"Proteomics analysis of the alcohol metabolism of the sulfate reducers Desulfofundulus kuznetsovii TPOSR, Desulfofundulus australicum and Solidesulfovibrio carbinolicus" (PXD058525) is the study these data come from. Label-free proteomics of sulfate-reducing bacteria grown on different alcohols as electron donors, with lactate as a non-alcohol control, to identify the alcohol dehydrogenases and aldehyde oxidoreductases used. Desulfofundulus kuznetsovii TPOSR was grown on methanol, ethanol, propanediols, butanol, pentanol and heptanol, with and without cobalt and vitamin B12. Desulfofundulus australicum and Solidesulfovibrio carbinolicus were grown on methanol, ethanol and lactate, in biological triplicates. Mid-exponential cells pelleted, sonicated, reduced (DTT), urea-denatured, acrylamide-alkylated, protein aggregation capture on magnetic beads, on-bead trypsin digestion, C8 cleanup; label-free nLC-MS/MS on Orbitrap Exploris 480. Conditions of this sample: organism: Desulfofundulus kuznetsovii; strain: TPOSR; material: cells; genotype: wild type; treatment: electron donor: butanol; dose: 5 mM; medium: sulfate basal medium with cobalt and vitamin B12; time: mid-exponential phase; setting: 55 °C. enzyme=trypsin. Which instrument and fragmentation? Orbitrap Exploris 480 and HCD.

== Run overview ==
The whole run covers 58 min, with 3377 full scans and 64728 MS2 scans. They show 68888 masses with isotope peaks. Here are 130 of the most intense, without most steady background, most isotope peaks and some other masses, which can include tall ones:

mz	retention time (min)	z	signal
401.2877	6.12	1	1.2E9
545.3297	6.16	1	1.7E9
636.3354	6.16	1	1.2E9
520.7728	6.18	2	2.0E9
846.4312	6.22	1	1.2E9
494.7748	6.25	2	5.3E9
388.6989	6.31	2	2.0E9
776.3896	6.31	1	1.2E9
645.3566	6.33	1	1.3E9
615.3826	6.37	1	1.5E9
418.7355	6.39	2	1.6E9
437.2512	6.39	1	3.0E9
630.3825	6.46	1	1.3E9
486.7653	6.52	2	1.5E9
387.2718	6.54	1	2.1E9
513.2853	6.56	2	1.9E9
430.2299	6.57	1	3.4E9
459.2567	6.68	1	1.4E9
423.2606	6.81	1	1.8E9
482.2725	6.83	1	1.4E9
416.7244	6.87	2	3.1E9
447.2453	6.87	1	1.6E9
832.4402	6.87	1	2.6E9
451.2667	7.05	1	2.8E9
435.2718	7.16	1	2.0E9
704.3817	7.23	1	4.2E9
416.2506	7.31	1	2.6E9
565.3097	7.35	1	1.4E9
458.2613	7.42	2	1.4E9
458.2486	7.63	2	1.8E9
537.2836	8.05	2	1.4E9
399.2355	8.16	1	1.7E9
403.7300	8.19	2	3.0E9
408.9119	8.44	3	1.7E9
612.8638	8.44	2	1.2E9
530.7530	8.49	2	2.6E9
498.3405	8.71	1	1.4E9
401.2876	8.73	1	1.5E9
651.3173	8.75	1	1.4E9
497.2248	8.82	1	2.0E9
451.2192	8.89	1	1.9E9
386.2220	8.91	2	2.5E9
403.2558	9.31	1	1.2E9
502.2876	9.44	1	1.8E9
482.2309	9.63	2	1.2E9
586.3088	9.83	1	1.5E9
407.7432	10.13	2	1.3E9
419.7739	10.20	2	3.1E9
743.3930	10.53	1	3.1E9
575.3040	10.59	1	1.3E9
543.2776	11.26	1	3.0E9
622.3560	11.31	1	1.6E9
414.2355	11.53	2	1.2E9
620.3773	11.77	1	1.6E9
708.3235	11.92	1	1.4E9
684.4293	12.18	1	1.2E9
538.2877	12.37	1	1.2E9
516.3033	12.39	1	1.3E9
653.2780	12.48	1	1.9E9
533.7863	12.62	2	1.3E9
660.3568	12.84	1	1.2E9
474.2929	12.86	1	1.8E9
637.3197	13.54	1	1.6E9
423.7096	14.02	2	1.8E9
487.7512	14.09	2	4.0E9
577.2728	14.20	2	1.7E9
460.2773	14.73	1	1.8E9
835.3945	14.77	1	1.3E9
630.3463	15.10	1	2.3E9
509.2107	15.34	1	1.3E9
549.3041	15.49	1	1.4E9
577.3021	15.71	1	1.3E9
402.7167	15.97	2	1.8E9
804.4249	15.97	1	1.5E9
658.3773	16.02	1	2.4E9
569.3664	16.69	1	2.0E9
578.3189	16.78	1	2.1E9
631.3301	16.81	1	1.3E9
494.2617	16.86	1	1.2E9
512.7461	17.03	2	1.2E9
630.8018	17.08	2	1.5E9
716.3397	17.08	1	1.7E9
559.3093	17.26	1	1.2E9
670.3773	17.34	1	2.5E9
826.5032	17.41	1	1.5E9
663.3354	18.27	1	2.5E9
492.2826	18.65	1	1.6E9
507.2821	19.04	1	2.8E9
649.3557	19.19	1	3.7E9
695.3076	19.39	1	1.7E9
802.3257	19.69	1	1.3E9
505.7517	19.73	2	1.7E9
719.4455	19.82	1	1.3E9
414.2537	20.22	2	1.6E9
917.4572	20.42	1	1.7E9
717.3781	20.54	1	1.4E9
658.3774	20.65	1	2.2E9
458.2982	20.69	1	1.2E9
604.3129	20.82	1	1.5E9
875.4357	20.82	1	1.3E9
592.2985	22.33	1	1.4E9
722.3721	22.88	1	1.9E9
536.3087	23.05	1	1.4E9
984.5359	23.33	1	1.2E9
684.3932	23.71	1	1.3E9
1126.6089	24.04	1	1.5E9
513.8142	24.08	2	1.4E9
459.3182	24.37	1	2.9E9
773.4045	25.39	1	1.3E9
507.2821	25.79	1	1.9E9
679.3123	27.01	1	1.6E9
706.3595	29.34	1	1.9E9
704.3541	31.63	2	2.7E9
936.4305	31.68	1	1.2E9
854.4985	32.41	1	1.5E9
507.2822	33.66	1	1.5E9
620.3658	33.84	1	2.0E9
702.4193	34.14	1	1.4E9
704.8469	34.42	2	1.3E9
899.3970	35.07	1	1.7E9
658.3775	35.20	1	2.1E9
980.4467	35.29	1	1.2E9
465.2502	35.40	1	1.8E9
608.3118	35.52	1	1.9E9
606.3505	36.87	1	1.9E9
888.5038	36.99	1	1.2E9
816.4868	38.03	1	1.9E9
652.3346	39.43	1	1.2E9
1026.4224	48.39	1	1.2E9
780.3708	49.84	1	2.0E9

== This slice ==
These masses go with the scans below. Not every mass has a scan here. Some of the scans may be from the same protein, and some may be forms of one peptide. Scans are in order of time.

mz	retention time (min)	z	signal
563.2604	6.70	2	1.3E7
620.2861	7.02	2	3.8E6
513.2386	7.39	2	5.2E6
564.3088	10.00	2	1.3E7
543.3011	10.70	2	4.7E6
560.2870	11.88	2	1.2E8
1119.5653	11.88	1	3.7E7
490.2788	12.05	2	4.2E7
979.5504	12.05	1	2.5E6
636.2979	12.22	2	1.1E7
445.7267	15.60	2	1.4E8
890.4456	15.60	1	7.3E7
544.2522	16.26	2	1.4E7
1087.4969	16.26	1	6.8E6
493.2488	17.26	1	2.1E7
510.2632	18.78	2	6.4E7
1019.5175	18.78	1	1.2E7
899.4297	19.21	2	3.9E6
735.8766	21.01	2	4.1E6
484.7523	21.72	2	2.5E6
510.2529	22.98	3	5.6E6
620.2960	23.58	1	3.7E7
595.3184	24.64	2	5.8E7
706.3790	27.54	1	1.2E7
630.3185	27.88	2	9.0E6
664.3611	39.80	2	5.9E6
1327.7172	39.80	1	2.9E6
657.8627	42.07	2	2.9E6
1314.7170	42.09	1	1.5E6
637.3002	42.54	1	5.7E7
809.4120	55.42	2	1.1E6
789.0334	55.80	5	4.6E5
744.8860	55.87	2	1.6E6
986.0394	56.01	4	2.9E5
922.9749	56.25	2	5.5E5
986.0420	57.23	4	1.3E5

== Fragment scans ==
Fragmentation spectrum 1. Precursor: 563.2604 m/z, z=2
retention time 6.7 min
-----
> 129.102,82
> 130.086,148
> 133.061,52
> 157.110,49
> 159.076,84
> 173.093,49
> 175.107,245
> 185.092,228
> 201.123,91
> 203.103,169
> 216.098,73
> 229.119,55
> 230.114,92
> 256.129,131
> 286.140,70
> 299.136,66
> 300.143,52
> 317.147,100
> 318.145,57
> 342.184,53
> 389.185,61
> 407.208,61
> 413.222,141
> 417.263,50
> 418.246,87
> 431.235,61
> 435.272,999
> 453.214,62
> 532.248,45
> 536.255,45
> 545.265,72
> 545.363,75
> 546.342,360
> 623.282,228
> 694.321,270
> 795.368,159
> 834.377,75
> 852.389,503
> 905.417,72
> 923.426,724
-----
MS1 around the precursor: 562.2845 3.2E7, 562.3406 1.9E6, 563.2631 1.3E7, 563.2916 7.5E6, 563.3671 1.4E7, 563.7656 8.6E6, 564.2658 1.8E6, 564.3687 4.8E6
Candidate sequences:
* TTAGTASEMTR (confidence 0.90)
Source protein: Alcohol dehydrogenase (SAMN02745218_01084, A0A1M4XG87, Desulfofundulus australicus)
Identified fragments: 407.208 [y3], 536.255 [y4], 623.282 [y5], 694.321 [y6], 795.368 [y7], 852.389 [y8], 923.426 [y9], 203.103 [b2], 157.110 [y1-H2O], 389.185 [y7-H2O++], 834.377 [y8-H2O], 905.417 [y9-H2O], 453.214 [y9-H2O++], 185.092 [b2-H2O], 256.129 [b3-H2O], 175.107 [a2], 159.076 [internal GT], 173.093 [internal TA], 230.114 [internal TAG], 317.147 [internal GTAS]

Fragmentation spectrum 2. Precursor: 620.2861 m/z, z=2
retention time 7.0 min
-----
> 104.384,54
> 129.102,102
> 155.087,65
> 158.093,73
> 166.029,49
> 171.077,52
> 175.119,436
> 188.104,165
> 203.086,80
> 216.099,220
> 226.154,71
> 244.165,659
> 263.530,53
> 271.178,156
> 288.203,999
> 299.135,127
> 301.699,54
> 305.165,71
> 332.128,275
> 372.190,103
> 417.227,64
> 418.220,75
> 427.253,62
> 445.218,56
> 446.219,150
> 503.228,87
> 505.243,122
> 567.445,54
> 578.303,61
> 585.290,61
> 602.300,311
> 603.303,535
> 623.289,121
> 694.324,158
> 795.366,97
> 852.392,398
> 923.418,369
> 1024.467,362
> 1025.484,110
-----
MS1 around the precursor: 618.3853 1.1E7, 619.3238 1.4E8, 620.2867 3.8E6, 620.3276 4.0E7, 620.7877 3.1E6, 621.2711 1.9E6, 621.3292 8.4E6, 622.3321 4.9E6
Compared with scan 1, this peptide measures about 114.05 Da heavier. The peaks in common include scan 1's y5, y6, y7, y8 and y9.
Candidate sequences:
* NTTAGTASEMTR (confidence 0.99)
Source protein: Alcohol dehydrogenase (SAMN02745218_01084, A0A1M4XG87, Desulfofundulus australicus)
Identified fragments: 175.119 [y1], 623.289 [y5], 694.324 [y6], 795.366 [y7], 852.392 [y8], 923.418 [y9], 1024.467 [y10], 216.099 [b2], 158.093 [y1-NH3], 299.135 [b3-H2O], 188.104 [a2]

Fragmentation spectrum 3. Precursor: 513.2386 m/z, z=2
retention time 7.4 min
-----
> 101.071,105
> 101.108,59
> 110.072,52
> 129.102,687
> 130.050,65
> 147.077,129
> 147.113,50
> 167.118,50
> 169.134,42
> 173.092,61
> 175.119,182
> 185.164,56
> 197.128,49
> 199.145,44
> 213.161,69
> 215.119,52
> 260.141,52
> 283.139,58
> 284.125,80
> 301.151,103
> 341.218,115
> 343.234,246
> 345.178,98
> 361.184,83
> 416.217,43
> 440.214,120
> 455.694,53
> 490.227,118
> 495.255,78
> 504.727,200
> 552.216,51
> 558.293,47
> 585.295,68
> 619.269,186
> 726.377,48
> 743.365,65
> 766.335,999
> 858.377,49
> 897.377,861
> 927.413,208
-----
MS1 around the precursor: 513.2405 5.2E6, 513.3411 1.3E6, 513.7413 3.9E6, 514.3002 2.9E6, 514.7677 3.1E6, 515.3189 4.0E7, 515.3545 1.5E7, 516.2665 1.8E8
Candidate sequences:
* KMFEEGER (confidence 0.99)
Source protein: Aspartate aminotransferase (SAMN02745218_02829, A0A1M5DIJ7, Desulfofundulus australicus)
Identified fragments: 175.119 [y1], 361.184 [y3], 490.227 [y4], 619.269 [y5], 766.335 [y6], 897.377 [y7], 260.141 [b2], 101.108 [a1], 504.727 [p-NH3++]

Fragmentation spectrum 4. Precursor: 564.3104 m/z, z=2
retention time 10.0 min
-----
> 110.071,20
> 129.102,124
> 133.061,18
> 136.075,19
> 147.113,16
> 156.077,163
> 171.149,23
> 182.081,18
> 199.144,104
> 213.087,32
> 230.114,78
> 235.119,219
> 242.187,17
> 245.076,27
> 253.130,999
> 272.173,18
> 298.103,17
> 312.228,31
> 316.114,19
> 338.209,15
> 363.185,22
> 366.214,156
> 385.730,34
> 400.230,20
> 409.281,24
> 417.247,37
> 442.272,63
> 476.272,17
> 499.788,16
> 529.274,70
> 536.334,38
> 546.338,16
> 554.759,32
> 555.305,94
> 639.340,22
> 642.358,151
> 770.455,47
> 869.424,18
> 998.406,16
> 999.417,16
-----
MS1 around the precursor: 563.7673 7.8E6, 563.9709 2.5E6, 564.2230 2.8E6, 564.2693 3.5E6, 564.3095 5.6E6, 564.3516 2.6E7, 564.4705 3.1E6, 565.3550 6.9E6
Candidate sequences:
* EDLKLEQPR (confidence 0.99)
Source protein: Large ribosomal subunit protein uL4 (rplD, A0A1M6G7V7, Desulfofundulus thermosubterraneus)
Identified fragments: 272.173 [y2], 400.230 [y3], 529.274 [y4], 642.358 [y5], 770.455 [y6], 385.730 [y6++], 442.272 [y7++], 499.788 [y8++], 245.076 [b2], 235.119 [b4-NH3++], 555.305 [p-H2O++]

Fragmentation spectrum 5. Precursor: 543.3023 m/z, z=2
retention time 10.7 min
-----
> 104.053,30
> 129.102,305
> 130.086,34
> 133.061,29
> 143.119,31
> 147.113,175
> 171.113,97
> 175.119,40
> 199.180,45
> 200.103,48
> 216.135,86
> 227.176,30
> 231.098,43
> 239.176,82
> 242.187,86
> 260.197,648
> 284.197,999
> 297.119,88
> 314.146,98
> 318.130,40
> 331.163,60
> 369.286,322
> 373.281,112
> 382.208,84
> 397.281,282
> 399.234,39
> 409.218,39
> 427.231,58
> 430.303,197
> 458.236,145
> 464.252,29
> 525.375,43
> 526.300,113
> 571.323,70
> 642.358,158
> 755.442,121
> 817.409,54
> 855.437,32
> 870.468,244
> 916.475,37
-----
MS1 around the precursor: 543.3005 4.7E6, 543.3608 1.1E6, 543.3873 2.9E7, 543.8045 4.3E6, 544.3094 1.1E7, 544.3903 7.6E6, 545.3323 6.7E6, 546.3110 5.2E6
Candidate sequences:
* SKDLALPGER (confidence 0.99)
Source protein: Aspartate aminotransferase (SAMN02745218_02829, A0A1M5DIJ7, Desulfofundulus australicus)
Identified fragments: 175.119 [y1], 458.236 [y4], 571.323 [y5], 642.358 [y6], 755.442 [y7], 870.468 [y8], 216.135 [b2], 331.163 [b3]

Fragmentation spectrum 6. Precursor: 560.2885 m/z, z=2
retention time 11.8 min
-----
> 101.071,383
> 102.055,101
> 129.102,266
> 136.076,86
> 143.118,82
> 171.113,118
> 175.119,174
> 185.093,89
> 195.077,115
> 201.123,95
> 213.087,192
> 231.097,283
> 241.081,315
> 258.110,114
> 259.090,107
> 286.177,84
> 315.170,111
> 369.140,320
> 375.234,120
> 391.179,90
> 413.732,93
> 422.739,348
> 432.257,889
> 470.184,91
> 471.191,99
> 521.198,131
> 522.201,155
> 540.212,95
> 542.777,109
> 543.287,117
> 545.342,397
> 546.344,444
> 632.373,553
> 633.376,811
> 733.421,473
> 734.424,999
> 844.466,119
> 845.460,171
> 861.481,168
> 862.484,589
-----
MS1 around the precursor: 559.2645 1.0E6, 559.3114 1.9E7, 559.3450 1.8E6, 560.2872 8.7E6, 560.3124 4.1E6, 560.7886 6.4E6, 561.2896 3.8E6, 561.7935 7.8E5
Candidate sequences:
* EEQTSLGSIR (confidence 0.99)
Source protein: Uncharacterized conserved protein YloU, alkaline shock protein (Asp23) family (SAMN02745219_01777, A0A1M6GLP0, Desulfofundulus thermosubterraneus)
Identified fragments: 175.119 [y1], 375.234 [y3], 432.257 [y4], 545.342 [y5], 632.373 [y6], 733.421 [y7], 861.481 [y8], 259.090 [b2], 241.081 [b2-H2O], 369.140 [b3-H2O], 470.184 [b4-H2O], 102.055 [a1], 231.097 [a2], 143.118 [internal LG-CO], 171.113 [internal LG], 201.123 [internal SL], 258.110 [internal EQ], 101.071 [immonium Q]

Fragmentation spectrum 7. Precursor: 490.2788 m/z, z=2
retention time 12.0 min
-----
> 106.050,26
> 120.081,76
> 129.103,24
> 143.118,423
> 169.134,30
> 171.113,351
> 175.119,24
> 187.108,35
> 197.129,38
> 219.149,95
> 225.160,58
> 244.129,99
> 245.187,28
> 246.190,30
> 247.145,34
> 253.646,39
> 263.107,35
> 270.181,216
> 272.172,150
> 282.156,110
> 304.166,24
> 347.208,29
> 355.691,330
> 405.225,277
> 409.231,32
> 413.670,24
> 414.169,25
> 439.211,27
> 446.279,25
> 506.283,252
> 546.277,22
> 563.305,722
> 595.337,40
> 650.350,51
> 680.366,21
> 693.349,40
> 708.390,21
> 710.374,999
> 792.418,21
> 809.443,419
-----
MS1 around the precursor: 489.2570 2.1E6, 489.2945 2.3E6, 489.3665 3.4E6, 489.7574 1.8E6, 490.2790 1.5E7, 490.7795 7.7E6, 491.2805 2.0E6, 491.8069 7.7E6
Candidate sequences:
* GIVFGPHPR (confidence 0.99)
Source protein: Large ribosomal subunit protein uL4 (rplD, A0A1M6G7V7, Desulfofundulus thermosubterraneus)
Identified fragments: 175.119 [y1], 272.172 [y2], 409.231 [y3], 506.283 [y4], 253.646 [y4++], 563.305 [y5], 282.156 [y5++], 710.374 [y6], 355.691 [y6++], 809.443 [y7], 405.225 [y7++], 171.113 [b2], 270.181 [b3], 708.390 [b7], 546.277 [y5-NH3], 693.349 [y6-NH3], 792.418 [y7-NH3], 143.118 [a2], 219.149 [internal VF-CO], 247.145 [internal VF], 304.166 [internal VFG], 439.211 [internal FGPH], 120.081 [immonium F]

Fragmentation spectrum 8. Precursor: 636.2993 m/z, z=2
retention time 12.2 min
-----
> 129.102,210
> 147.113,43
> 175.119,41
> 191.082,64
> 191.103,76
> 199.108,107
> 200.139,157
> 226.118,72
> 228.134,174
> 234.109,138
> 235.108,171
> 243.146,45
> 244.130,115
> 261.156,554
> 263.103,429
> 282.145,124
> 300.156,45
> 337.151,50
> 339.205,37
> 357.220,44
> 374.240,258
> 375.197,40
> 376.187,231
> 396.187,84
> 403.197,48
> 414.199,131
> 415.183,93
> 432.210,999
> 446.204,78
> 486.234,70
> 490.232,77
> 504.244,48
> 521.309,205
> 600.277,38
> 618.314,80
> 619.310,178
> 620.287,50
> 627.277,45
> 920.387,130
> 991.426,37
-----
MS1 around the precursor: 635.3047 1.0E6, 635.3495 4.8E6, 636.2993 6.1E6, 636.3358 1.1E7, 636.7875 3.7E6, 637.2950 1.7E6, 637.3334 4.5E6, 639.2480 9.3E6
Candidate sequences:
* (pyro)-QAVANGQNMEAR (confidence 0.90)
Source protein: Alcohol dehydrogenase (SAMN02745218_01084, A0A1M4XG87, Desulfofundulus australicus)
Identified fragments: 175.119 [y1], 375.197 [y3], 620.287 [y5], 282.145 [b3], 627.277 [p-H2O++]

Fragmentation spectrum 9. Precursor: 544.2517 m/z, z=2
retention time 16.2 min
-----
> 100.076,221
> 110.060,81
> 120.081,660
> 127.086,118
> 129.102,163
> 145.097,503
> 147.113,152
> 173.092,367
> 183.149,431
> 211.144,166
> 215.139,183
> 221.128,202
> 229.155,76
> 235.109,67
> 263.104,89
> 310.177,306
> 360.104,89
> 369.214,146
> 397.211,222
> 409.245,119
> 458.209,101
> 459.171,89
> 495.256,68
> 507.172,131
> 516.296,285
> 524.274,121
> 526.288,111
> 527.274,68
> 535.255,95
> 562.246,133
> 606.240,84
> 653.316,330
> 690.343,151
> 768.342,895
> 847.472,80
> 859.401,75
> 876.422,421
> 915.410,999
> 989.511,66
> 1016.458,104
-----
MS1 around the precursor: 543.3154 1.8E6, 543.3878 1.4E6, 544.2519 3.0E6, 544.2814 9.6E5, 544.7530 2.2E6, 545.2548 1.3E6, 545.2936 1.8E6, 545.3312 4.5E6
Candidate sequences:
* ATFDEDVYK (confidence 0.99)
Source protein: Iron complex transport system substrate-binding protein (SAMN02745219_00732, A0A1M6CRB7, Desulfofundulus thermosubterraneus)
Identified fragments: 147.113 [y1], 310.177 [y2], 409.245 [y3], 524.274 [y4], 653.316 [y5], 768.342 [y6], 915.410 [y7], 458.209 [y7++], 1016.458 [y8], 173.092 [b2], 129.102 [y1-H2O], 145.097 [a2], 235.109 [internal FD-CO], 263.104 [internal FD], 360.104 [internal DED], 459.171 [internal DEDV], 507.172 [internal FDED], 120.081 [immonium F]

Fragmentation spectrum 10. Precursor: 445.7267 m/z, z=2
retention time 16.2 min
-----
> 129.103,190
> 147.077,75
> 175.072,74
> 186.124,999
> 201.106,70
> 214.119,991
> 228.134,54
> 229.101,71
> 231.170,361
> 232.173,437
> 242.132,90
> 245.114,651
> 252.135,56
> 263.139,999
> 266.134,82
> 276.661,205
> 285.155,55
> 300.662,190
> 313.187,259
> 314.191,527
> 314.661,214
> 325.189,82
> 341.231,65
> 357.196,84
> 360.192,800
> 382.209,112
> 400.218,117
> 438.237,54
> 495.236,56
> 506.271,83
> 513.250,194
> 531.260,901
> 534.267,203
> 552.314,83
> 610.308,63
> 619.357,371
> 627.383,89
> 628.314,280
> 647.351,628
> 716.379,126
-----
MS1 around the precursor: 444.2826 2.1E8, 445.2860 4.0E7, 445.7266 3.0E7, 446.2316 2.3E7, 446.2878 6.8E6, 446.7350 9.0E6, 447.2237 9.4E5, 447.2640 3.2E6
Candidate sequences:
* SSKPMPPF (confidence 0.90)
Source protein: Alcohol dehydrogenase (SAMN02745218_01084, A0A1M4XG87, Desulfofundulus australicus)
Identified fragments: 263.139 [y2], 360.192 [y3], 716.379 [y6], 175.072 [b2], 400.218 [b4], 531.260 [b5], 266.134 [b5++], 628.314 [b6], 314.661 [b6++], 285.155 [b3-H2O], 382.209 [b4-H2O], 513.250 [b5-H2O], 610.308 [b6-H2O], 147.077 [a2], 313.187 [internal SKP], 357.196 [internal KPM]

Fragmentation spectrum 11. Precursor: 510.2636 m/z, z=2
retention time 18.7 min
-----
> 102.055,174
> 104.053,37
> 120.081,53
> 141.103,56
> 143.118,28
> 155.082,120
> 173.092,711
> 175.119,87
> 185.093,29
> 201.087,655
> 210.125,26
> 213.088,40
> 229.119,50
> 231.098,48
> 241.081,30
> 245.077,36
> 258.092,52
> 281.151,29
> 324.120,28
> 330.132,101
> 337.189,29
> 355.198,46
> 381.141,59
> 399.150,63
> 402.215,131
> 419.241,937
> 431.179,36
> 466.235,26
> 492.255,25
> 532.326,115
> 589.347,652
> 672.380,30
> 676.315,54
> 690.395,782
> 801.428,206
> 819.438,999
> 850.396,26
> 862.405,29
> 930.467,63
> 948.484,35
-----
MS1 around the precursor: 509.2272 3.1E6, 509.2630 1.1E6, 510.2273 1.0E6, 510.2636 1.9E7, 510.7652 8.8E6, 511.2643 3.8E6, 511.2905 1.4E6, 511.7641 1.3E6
Candidate sequences:
* AEETGLPFR (confidence 0.99)
Source protein: Aspartate aminotransferase (SAMN02745218_02829, A0A1M5DIJ7, Desulfofundulus australicus)
Identified fragments: 175.119 [y1], 419.241 [y3], 532.326 [y4], 589.347 [y5], 690.395 [y6], 819.438 [y7], 948.484 [y8], 201.087 [b2], 330.132 [b3], 431.179 [b4], 402.215 [y3-NH3], 672.380 [y6-H2O], 337.189 [y6-NH3++], 801.428 [y7-H2O], 930.467 [y8-H2O], 466.235 [y8-NH3++], 173.092 [a2], 213.088 [internal ET-H2O], 231.098 [internal ET], 102.055 [immonium E], 120.081 [immonium F]

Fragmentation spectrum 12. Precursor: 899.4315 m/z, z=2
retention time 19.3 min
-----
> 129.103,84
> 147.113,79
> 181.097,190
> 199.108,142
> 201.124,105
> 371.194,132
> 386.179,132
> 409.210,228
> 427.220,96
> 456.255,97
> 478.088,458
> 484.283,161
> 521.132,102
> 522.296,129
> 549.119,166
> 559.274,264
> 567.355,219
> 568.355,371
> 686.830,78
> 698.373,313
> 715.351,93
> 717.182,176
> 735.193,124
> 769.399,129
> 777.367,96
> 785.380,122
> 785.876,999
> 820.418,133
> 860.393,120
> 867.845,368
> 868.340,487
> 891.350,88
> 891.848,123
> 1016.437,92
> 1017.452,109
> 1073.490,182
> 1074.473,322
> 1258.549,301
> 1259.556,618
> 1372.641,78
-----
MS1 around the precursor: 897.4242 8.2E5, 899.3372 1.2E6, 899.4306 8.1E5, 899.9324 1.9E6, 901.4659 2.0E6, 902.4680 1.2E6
Candidate sequences:
* DLPTIGQGGPDSTPDAEK (confidence 0.90)
Source protein: Iron complex transport system substrate-binding protein (SAMN02745219_00732, A0A1M6CRB7, Desulfofundulus thermosubterraneus)
Identified fragments: 147.113 [y1], 559.274 [y5], 1016.437 [y10], 1073.490 [y11], 1258.549 [y13], 785.380 [y16++], 427.220 [b4], 129.103 [y1-H2O], 409.210 [b4-H2O], 522.296 [b5-H2O], 201.124 [a2]

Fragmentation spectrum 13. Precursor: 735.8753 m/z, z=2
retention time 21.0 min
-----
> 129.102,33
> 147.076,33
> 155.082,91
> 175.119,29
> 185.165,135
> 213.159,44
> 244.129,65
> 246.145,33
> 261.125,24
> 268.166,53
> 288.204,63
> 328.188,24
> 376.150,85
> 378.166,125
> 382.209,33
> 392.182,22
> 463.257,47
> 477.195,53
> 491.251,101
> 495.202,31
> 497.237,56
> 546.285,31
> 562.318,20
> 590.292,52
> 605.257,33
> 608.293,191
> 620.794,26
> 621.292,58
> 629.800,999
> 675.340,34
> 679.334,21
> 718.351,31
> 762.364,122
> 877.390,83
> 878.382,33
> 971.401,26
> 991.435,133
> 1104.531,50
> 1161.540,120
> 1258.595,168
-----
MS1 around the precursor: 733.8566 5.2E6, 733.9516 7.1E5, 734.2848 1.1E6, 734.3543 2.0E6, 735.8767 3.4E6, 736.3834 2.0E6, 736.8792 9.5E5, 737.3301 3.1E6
Candidate sequences:
* LVPGLNDSEEEIR (confidence 0.99)
Source protein: Pyruvate formate lyase activating enzyme (SAMN02745219_01823, A0A1M6GT87, Desulfofundulus thermosubterraneus)
Identified fragments: 175.119 [y1], 288.204 [y2], 546.285 [y4], 762.364 [y6], 877.390 [y7], 991.435 [y8], 1161.540 [y10], 1258.595 [y11], 629.800 [y11++], 679.334 [y12++], 213.159 [b2], 620.794 [y11-H2O++], 621.292 [y11-NH3++], 185.165 [a2], 155.082 [internal PG], 268.166 [internal PGL], 382.209 [internal PGLN], 497.237 [internal PGLND]

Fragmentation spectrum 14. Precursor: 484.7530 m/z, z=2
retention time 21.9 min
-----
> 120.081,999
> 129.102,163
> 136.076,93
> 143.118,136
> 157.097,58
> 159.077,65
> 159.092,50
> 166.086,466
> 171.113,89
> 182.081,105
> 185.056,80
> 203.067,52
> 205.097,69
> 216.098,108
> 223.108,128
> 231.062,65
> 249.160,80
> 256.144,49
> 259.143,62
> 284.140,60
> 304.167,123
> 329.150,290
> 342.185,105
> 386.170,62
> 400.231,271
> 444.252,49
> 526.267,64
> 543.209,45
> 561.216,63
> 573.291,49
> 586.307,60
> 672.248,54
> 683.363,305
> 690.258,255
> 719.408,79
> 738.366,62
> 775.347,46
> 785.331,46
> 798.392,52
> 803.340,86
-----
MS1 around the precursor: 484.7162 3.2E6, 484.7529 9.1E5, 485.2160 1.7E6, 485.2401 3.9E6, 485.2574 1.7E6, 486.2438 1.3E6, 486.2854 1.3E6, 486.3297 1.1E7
Candidate sequences:
* GLDPWPGAR (confidence 0.80)
* none of these (confidence 0.20)
Source protein: Methionyl-tRNA formyltransferase (fmt, A0A1M6BPJ3, Desulfofundulus thermosubterraneus), if the peptide is right
Identified fragments: 400.231 [y4], 586.307 [y5], 683.363 [y6], 342.185 [y6++], 798.392 [y7], 171.113 [b2], 143.118 [a2], 159.092 [immonium W]

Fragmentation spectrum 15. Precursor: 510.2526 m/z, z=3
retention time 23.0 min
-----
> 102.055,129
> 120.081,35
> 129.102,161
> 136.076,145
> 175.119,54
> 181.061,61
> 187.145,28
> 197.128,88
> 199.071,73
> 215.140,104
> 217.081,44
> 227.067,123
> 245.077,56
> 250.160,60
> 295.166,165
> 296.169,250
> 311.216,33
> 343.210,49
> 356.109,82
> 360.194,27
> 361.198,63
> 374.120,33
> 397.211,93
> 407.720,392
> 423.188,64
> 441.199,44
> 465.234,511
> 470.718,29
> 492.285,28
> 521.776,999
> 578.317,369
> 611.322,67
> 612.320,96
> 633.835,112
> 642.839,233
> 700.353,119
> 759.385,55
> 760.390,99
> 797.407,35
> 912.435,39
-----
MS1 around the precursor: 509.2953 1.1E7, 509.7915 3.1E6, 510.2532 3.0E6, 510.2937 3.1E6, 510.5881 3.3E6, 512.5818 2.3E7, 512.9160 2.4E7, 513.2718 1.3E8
Candidate sequences:
* EDEIIDWERPAR (confidence 0.99)
Source protein: Methionyl-tRNA formyltransferase (fmt, A0A1M6BPJ3, Desulfofundulus thermosubterraneus)
Identified fragments: 175.119 [y1], 343.210 [y3], 250.160 [y4++], 407.720 [y6++], 465.234 [y7++], 521.776 [y8++], 578.317 [y9++], 642.839 [y10++], 700.353 [y11++], 245.077 [b2], 374.120 [b3], 611.322 [y5-NH3], 797.407 [y6-NH3], 912.435 [y7-NH3], 633.835 [y10-H2O++], 227.067 [b2-H2O], 356.109 [b3-H2O], 102.055 [a1], 217.081 [a2]

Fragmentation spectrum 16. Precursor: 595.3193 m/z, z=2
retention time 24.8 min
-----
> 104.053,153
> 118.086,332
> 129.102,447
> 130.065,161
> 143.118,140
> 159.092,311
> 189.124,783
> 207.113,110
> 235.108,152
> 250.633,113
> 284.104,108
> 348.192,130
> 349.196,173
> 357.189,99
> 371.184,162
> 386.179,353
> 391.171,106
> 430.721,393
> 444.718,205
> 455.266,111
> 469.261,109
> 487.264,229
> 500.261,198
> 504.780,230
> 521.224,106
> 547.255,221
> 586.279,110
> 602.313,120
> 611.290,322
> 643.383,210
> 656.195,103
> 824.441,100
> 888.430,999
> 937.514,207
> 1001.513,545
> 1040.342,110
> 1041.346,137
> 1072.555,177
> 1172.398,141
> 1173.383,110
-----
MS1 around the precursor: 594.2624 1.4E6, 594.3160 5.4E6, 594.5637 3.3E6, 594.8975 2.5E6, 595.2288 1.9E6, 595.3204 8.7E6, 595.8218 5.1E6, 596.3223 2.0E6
Candidate sequences:
* SSKPM(ox)PPFIAV (confidence 0.98)
Source protein: Alcohol dehydrogenase (SAMN02745218_01084, A0A1M4XG87, Desulfofundulus australicus)
Identified fragments: 118.086 [y1], 189.124 [y2], 643.383 [y6], 547.255 [b5], 371.184 [b7++], 888.430 [b8], 444.718 [b8++], 1001.513 [b9], 1072.555 [b10], 937.514 [b9-CH4SO], 455.266 [internal PPFI], 104.053 [immonium M]

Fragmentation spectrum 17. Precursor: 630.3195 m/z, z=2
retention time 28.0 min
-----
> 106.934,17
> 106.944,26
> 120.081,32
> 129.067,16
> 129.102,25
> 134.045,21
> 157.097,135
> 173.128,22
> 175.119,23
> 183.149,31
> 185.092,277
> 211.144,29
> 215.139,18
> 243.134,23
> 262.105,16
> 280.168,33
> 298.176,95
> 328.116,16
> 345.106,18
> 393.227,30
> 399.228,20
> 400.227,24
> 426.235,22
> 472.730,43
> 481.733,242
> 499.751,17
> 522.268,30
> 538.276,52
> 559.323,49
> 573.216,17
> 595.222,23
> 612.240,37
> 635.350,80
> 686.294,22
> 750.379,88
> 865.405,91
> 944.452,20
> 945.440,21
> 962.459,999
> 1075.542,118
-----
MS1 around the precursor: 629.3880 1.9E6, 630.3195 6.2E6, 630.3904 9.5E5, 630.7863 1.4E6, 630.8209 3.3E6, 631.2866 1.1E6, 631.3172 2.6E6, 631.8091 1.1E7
Candidate sequences:
* SPLPDDLEFAR (confidence 0.99)
Source protein: a variant or close relative of Aspartate aminotransferase (SAMN02745218_02829, A0A1M5DIJ7, Desulfofundulus australicus)
Identified fragments: 175.119 [y1], 393.227 [y3], 522.268 [y4], 635.350 [y5], 750.379 [y6], 865.405 [y7], 962.459 [y8], 481.733 [y8++], 1075.542 [y9], 538.276 [y9++], 185.092 [b2], 298.176 [b3], 944.452 [y8-H2O], 945.440 [y8-NH3], 472.730 [y8-H2O++], 280.168 [b3-H2O], 157.097 [a2], 183.149 [internal PL-CO], 211.144 [internal PL], 215.139 [internal LE-CO], 243.134 [internal LE], 328.116 [internal PDD], 120.081 [immonium F]

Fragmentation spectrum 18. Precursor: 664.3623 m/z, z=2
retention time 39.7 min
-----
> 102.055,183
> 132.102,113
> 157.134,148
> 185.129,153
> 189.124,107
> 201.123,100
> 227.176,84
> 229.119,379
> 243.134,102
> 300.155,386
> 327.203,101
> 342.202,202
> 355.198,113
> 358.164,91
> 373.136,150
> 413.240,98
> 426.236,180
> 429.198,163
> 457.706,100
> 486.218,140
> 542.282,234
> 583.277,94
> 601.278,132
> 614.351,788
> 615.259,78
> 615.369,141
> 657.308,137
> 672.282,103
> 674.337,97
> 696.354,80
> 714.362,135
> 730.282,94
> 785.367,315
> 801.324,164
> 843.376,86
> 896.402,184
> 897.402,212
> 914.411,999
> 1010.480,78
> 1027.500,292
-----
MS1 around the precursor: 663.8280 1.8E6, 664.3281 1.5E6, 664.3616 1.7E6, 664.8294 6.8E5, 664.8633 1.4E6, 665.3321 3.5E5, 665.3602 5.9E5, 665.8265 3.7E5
Candidate sequences:
* LSEDVGIPSGLAGL (confidence 0.85)
* none of these (confidence 0.15)
Source protein: Alcohol dehydrogenase (SAMN02745218_01084, A0A1M4XG87, Desulfofundulus australicus)
Identified fragments: 132.102 [y1], 189.124 [y2], 614.351 [y7], 201.123 [b2], 601.278 [b6], 714.362 [b7], 583.277 [b6-H2O], 696.354 [b7-H2O], 355.198 [internal GIPS], 426.236 [internal PSGLA], 102.055 [immonium E]

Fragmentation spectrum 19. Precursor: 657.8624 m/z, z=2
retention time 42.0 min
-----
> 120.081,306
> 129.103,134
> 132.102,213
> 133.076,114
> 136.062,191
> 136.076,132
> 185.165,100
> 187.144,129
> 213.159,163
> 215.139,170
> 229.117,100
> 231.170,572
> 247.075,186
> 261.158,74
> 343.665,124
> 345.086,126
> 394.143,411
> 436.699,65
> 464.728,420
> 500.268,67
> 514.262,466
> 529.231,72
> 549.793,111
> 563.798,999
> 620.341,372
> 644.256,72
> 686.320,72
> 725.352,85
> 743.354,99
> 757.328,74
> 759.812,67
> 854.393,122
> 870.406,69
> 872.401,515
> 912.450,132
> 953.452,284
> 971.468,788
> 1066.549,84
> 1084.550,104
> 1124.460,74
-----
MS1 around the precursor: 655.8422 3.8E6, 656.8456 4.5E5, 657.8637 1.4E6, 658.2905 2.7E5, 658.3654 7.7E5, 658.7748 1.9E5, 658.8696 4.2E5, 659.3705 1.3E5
Candidate sequences:
* TLLDQGDEVIVL (confidence 0.99)
Source protein: Aspartate aminotransferase (SAMN02745218_02829, A0A1M5DIJ7, Desulfofundulus australicus)
Identified fragments: 132.102 [y1], 231.170 [y2], 215.139 [b2], 743.354 [b7], 872.401 [b8], 971.468 [b9], 1084.550 [b10], 213.159 [y2-H2O], 725.352 [b7-H2O], 854.393 [b8-H2O], 953.452 [b9-H2O], 1066.549 [b10-H2O], 187.144 [a2]

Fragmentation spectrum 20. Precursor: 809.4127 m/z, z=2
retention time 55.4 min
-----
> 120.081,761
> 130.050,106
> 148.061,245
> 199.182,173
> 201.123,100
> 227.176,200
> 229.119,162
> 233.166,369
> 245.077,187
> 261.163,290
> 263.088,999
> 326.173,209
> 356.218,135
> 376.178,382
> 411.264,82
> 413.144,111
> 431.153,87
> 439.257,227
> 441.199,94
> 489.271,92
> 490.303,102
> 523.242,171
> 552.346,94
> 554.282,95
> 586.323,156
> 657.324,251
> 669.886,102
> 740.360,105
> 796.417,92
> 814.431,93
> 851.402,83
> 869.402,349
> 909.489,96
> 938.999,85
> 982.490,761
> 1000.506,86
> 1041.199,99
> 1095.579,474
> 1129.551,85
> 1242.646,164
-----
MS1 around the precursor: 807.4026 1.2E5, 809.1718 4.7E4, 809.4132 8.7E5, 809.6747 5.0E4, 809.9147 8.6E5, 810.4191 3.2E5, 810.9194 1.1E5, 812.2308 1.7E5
Candidate sequences:
* LLEWDPDIIFIDE (confidence 0.90)
Source protein: Iron complex transport system substrate-binding protein (SAMN02745219_00732, A0A1M6CRB7, Desulfofundulus thermosubterraneus)
Identified fragments: 148.061 [y1], 263.088 [y2], 376.178 [y3], 523.242 [y4], 227.176 [b2], 356.218 [b3], 657.324 [b5], 869.402 [b7], 982.490 [b8], 1095.579 [b9], 1242.646 [b10], 130.050 [y1-H2O], 245.077 [y2-H2O], 851.402 [b7-H2O], 199.182 [a2], 201.123 [internal DI-CO], 229.119 [internal DI], 233.166 [internal IF-CO], 261.163 [internal IF], 326.173 [internal PDI], 439.257 [internal PDII], 441.199 [internal DPDI], 489.271 [internal DIIF], 586.323 [internal PDIIF], 120.081 [immonium F]

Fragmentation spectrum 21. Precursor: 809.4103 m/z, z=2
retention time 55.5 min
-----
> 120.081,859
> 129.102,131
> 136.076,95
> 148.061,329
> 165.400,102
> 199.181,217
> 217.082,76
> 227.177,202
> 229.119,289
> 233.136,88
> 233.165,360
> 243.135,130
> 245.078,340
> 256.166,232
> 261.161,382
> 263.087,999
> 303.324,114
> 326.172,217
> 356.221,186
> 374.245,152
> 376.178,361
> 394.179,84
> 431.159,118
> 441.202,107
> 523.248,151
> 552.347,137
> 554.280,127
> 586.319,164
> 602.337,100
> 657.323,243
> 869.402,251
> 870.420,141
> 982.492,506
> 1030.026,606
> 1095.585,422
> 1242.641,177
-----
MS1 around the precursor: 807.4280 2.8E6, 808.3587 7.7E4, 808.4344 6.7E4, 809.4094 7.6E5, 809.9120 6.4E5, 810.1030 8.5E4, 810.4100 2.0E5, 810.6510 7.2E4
The same precursor as scan 20 and at about the same time. Recurring here: scan 20's b7, b8, b9, b10, y1, y2, y3 and y4.
Candidate sequences:
* LLEWDPDIIFIDE (confidence 0.99)
Source protein: Iron complex transport system substrate-binding protein (SAMN02745219_00732, A0A1M6CRB7, Desulfofundulus thermosubterraneus)
Identified fragments: 148.061 [y1], 263.087 [y2], 376.178 [y3], 523.248 [y4], 227.177 [b2], 356.221 [b3], 657.323 [b5], 869.402 [b7], 982.492 [b8], 1095.585 [b9], 1242.641 [b10], 245.078 [y2-H2O], 199.181 [a2], 229.119 [internal DI], 233.165 [internal IF-CO], 243.135 [internal LE], 261.161 [internal IF], 326.172 [internal PDI], 374.245 [internal IIF], 431.159 [internal EWD], 441.202 [internal DPDI], 120.081 [immonium F]

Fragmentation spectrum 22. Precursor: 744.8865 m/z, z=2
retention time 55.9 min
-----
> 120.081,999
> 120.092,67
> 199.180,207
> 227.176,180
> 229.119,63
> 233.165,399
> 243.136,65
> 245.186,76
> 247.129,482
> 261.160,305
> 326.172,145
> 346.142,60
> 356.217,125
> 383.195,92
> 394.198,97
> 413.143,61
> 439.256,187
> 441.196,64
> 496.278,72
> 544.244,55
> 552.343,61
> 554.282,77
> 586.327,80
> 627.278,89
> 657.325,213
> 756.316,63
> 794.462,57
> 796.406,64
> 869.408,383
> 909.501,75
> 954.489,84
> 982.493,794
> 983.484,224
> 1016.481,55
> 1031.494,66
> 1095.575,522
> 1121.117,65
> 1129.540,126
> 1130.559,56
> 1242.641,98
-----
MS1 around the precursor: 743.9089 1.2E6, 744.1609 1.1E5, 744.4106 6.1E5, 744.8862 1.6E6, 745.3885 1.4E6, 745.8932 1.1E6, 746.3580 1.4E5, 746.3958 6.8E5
Against scan 21, this peptide measures about 129.05 Da lighter. Shared peaks include scan 21's b2, b3, b5, b7, b8, b9 and b10. Moved by the same mass: scan 21's y3 to 247.129 (y2 here), y4 to 394.198 (y3 here).
Candidate sequences:
* LLEWDPDIIFID (confidence 0.99)
Source protein: Iron complex transport system substrate-binding protein (SAMN02745219_00732, A0A1M6CRB7, Desulfofundulus thermosubterraneus)
Identified fragments: 247.129 [y2], 394.198 [y3], 227.176 [b2], 356.217 [b3], 657.325 [b5], 869.408 [b7], 982.493 [b8], 1095.575 [b9], 1242.641 [b10], 229.119 [y2-H2O], 199.180 [a2], 954.489 [a8], 233.165 [internal IF-CO], 243.136 [internal LE], 261.160 [internal IF], 326.172 [internal PDI], 439.256 [internal PDII], 441.196 [internal DPDI], 544.244 [internal LEWD], 586.327 [internal PDIIF], 120.081 [immonium F]

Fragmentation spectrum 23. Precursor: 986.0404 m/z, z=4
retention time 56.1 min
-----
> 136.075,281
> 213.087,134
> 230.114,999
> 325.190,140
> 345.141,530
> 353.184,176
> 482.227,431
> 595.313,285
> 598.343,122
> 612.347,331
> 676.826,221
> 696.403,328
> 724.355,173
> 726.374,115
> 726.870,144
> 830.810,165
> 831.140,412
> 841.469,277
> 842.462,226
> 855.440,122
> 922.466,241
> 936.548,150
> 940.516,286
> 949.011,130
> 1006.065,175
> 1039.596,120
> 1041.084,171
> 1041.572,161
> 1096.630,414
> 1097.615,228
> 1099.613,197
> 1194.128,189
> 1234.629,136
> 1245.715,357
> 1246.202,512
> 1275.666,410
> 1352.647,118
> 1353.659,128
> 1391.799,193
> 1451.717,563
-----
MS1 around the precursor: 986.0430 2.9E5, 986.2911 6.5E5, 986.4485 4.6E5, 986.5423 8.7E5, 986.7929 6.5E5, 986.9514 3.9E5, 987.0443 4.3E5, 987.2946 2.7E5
Candidate sequences:
* (ac)-M(ox)RVVFMGTPDFAVPALKALVGAGYPVVGVVTQPDRPK (confidence 0.35)
* (ac)-MRVVFM(ox)GTPDFAVPALKALVGAGYPVVGVVTQPDRPK (confidence 0.25)
* none of these (confidence 0.40)
Same sequence; the site is what is uncertain.
Source protein: Methionyl-tRNA formyltransferase (fmt, A0A1M6BPJ3, Desulfofundulus thermosubterraneus), if the peptide is right
Identified fragments (best match): 612.347 [y5], 940.516 [y8], 1039.596 [y9], 598.343 [y11++], 1391.799 [y13], 696.403 [y13++], 1194.128 [b23++], 1275.666 [b24++], 595.313 [y5-NH3], 482.227 [b8-NH3++], 136.075 [immonium Y]

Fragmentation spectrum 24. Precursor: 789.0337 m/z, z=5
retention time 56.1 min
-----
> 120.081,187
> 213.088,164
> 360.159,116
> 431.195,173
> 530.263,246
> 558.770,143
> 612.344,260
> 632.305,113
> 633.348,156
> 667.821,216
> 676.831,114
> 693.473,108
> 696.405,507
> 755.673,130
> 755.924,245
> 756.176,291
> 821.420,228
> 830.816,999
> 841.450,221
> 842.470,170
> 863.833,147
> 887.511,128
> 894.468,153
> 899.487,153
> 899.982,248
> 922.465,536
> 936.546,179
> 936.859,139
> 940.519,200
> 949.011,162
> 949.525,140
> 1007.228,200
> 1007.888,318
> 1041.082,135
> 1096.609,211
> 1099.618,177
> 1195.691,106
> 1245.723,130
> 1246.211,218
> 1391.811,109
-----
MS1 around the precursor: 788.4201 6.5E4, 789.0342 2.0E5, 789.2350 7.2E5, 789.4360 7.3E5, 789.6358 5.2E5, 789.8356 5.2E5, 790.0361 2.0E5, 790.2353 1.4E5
Candidate sequences:
* (ac)-MRVVFM(ox)GTPDFAVPALKALVGAGYPVVGVVTQPDRPK (confidence 0.35)
* (ac)-M(ox)RVVFMGTPDFAVPALKALVGAGYPVVGVVTQPDRPK (confidence 0.20)
* none of these (confidence 0.45)
Same sequence; the site is what is uncertain.
Source protein: Methionyl-tRNA formyltransferase (fmt, A0A1M6BPJ3, Desulfofundulus thermosubterraneus), if the peptide is right
Identified fragments (best match): 612.344 [y5], 841.450 [y7], 940.519 [y8], 1096.609 [y10], 1195.691 [y11], 1391.811 [y13], 696.405 [y13++], 530.263 [b9-H2O++], 431.195 [internal PDFA], 120.081 [immonium F]

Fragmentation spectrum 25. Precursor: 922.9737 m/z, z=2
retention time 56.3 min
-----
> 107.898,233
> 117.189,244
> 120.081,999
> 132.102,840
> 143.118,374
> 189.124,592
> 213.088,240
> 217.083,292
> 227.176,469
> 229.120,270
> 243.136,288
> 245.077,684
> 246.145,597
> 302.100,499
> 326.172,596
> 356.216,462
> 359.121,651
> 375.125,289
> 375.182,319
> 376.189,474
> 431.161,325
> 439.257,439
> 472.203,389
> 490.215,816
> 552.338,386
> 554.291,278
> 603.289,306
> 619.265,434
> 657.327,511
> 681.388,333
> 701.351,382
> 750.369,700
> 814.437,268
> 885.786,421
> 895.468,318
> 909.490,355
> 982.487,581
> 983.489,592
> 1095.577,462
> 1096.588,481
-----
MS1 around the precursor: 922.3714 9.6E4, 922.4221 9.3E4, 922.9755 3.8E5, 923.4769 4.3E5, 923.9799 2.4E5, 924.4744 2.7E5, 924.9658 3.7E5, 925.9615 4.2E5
Relative to scan 20, the neutral mass is about 227.12 Da heavier. Shared peaks include scan 20's b2, b3, b5, b8 and b9. Moved by the same mass: that scan's y2 to 490.215 (y5 here), y4 to 750.369 (y7 here).
Candidate sequences:
* LLEWDPDIIFIDEGGL (confidence 0.99)
Source protein: Iron complex transport system substrate-binding protein (SAMN02745219_00732, A0A1M6CRB7, Desulfofundulus thermosubterraneus)
Identified fragments: 132.102 [y1], 189.124 [y2], 246.145 [y3], 490.215 [y5], 750.369 [y7], 227.176 [b2], 356.216 [b3], 657.327 [b5], 982.487 [b8], 1095.577 [b9], 472.203 [y5-H2O], 213.088 [internal DP], 217.083 [internal DE-CO], 229.120 [internal DI], 243.136 [internal LE], 245.077 [internal DE], 302.100 [internal DEG], 326.172 [internal PDI], 359.121 [internal DEGG], 376.189 [internal FID], 439.257 [internal PDII], 120.081 [immonium F], 983.489 [b8 13C], 1096.588 [b9 13C]

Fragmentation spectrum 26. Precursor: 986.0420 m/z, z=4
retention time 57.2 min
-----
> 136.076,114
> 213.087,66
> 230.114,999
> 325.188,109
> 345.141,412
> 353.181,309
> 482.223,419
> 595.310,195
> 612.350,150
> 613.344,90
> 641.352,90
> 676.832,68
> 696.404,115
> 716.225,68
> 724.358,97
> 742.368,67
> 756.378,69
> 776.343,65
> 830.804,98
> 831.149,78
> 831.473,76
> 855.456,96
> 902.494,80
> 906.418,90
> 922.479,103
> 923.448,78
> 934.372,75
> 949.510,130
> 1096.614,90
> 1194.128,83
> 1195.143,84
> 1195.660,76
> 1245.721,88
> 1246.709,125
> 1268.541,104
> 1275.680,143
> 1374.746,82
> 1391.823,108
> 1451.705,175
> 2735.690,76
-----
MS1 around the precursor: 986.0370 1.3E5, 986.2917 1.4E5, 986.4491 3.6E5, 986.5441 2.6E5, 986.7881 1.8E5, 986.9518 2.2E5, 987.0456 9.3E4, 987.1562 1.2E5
Candidate sequences:
* (ac)-M(ox)RVVFMGTPDFAVPALKALVGAGYPVVGVVTQPDRPK (confidence 0.35)
* (ac)-MRVVFM(ox)GTPDFAVPALKALVGAGYPVVGVVTQPDRPK (confidence 0.20)
* none of these (confidence 0.45)
Same sequence; the site is what is uncertain.
Source protein: Methionyl-tRNA formyltransferase (fmt, A0A1M6BPJ3, Desulfofundulus thermosubterraneus), if the peptide is right
Identified fragments (best match): 612.350 [y5], 1096.614 [y10], 1195.660 [y11], 1391.823 [y13], 696.404 [y13++], 1194.128 [b23++], 1275.680 [b24++], 595.310 [y5-NH3], 482.223 [b8-NH3++], 136.076 [immonium Y]

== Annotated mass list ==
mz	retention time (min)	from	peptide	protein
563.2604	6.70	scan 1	TTAGTASEMTR	Alcohol dehydrogenase (A0A1M4XG87)
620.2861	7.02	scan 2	NTTAGTASEMTR	Alcohol dehydrogenase (A0A1M4XG87)
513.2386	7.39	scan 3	KMFEEGER	Aspartate aminotransferase (A0A1M5DIJ7)
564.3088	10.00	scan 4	EDLKLEQPR	rplD
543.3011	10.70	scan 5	SKDLALPGER	Aspartate aminotransferase (A0A1M5DIJ7)
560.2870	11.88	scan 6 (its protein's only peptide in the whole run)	EEQTSLGSIR	Uncharacterized conserved protein YloU, alkaline shock protein (Asp23) family (A0A1M6GLP0) (rests on one peptide)
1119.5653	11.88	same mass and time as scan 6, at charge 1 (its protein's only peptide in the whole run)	EEQTSLGSIR	Uncharacterized conserved protein YloU, alkaline shock protein (Asp23) family (A0A1M6GLP0) (rests on one peptide)
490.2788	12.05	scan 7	GIVFGPHPR	rplD
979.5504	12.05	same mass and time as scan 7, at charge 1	GIVFGPHPR	rplD
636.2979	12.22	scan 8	(pyro)-QAVANGQNMEAR	Alcohol dehydrogenase (A0A1M4XG87)
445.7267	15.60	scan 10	SSKPMPPF	Alcohol dehydrogenase (A0A1M4XG87)
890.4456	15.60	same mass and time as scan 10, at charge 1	SSKPMPPF	Alcohol dehydrogenase (A0A1M4XG87)
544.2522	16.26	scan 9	ATFDEDVYK	Iron complex transport system substrate-binding protein (A0A1M6CRB7)
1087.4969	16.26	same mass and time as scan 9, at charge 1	ATFDEDVYK	Iron complex transport system substrate-binding protein (A0A1M6CRB7)
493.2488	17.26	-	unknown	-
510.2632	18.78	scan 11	AEETGLPFR	Aspartate aminotransferase (A0A1M5DIJ7)
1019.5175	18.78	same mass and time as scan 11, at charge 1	AEETGLPFR	Aspartate aminotransferase (A0A1M5DIJ7)
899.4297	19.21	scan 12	DLPTIGQGGPDSTPDAEK	Iron complex transport system substrate-binding protein (A0A1M6CRB7)
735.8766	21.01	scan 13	LVPGLNDSEEEIR	Pyruvate formate lyase activating enzyme (A0A1M6GT87)
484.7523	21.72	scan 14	GLDPWPGAR (uncertain)	fmt, if the peptide is right
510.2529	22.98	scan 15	EDEIIDWERPAR	fmt
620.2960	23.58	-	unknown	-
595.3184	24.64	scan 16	SSKPM(ox)PPFIAV	Alcohol dehydrogenase (A0A1M4XG87)
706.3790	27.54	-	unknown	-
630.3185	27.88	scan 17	SPLPDDLEFAR	a variant or close relative of Aspartate aminotransferase (A0A1M5DIJ7)
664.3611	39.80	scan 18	LSEDVGIPSGLAGL	Alcohol dehydrogenase (A0A1M4XG87)
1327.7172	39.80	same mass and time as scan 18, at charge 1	LSEDVGIPSGLAGL	Alcohol dehydrogenase (A0A1M4XG87)
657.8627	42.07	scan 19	TLLDQGDEVIVL	Aspartate aminotransferase (A0A1M5DIJ7)
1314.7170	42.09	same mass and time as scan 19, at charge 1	TLLDQGDEVIVL	Aspartate aminotransferase (A0A1M5DIJ7)
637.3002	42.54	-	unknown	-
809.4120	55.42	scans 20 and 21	LLEWDPDIIFIDE	Iron complex transport system substrate-binding protein (A0A1M6CRB7)
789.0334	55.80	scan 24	(ac)-MRVVFM(ox)GTPDFAVPALKALVGAGYPVVGVVTQPDRPK (only a guess)	fmt, if the peptide is right
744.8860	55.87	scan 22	LLEWDPDIIFID	Iron complex transport system substrate-binding protein (A0A1M6CRB7)
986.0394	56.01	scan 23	(ac)-M(ox)RVVFMGTPDFAVPALKALVGAGYPVVGVVTQPDRPK (only a guess)	fmt, if the peptide is right
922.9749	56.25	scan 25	LLEWDPDIIFIDEGGL	Iron complex transport system substrate-binding protein (A0A1M6CRB7)
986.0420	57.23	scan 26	(ac)-M(ox)RVVFMGTPDFAVPALKALVGAGYPVVGVVTQPDRPK (only a guess)	fmt, if the peptide is right

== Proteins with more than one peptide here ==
- Scans 1, 2, 8, 10, 16 and 18: 6 peptides of Alcohol dehydrogenase (SAMN02745218_01084, A0A1M4XG87, Desulfofundulus australicus). These scans cover residues 130-152, 233-244 and 334-347 of its 387 residues.
- Scans 3, 5, 11, 17 and 19: 5 peptides of Aspartate aminotransferase (SAMN02745218_02829, A0A1M5DIJ7, Desulfofundulus australicus) or of its close relatives.
- Scans 4 and 7: 2 peptides of Large ribosomal subunit protein uL4 (rplD, A0A1M6G7V7, Desulfofundulus thermosubterraneus). These scans cover residues 87-95 and 127-135 of its 208 residues.
- Scans 9, 12, 20, 21, 22 and 25: 5 peptides of Iron complex transport system substrate-binding protein (SAMN02745219_00732, A0A1M6CRB7, Desulfofundulus thermosubterraneus). These scans cover residues 104-121, 161-169 and 261-276 of its 373 residues.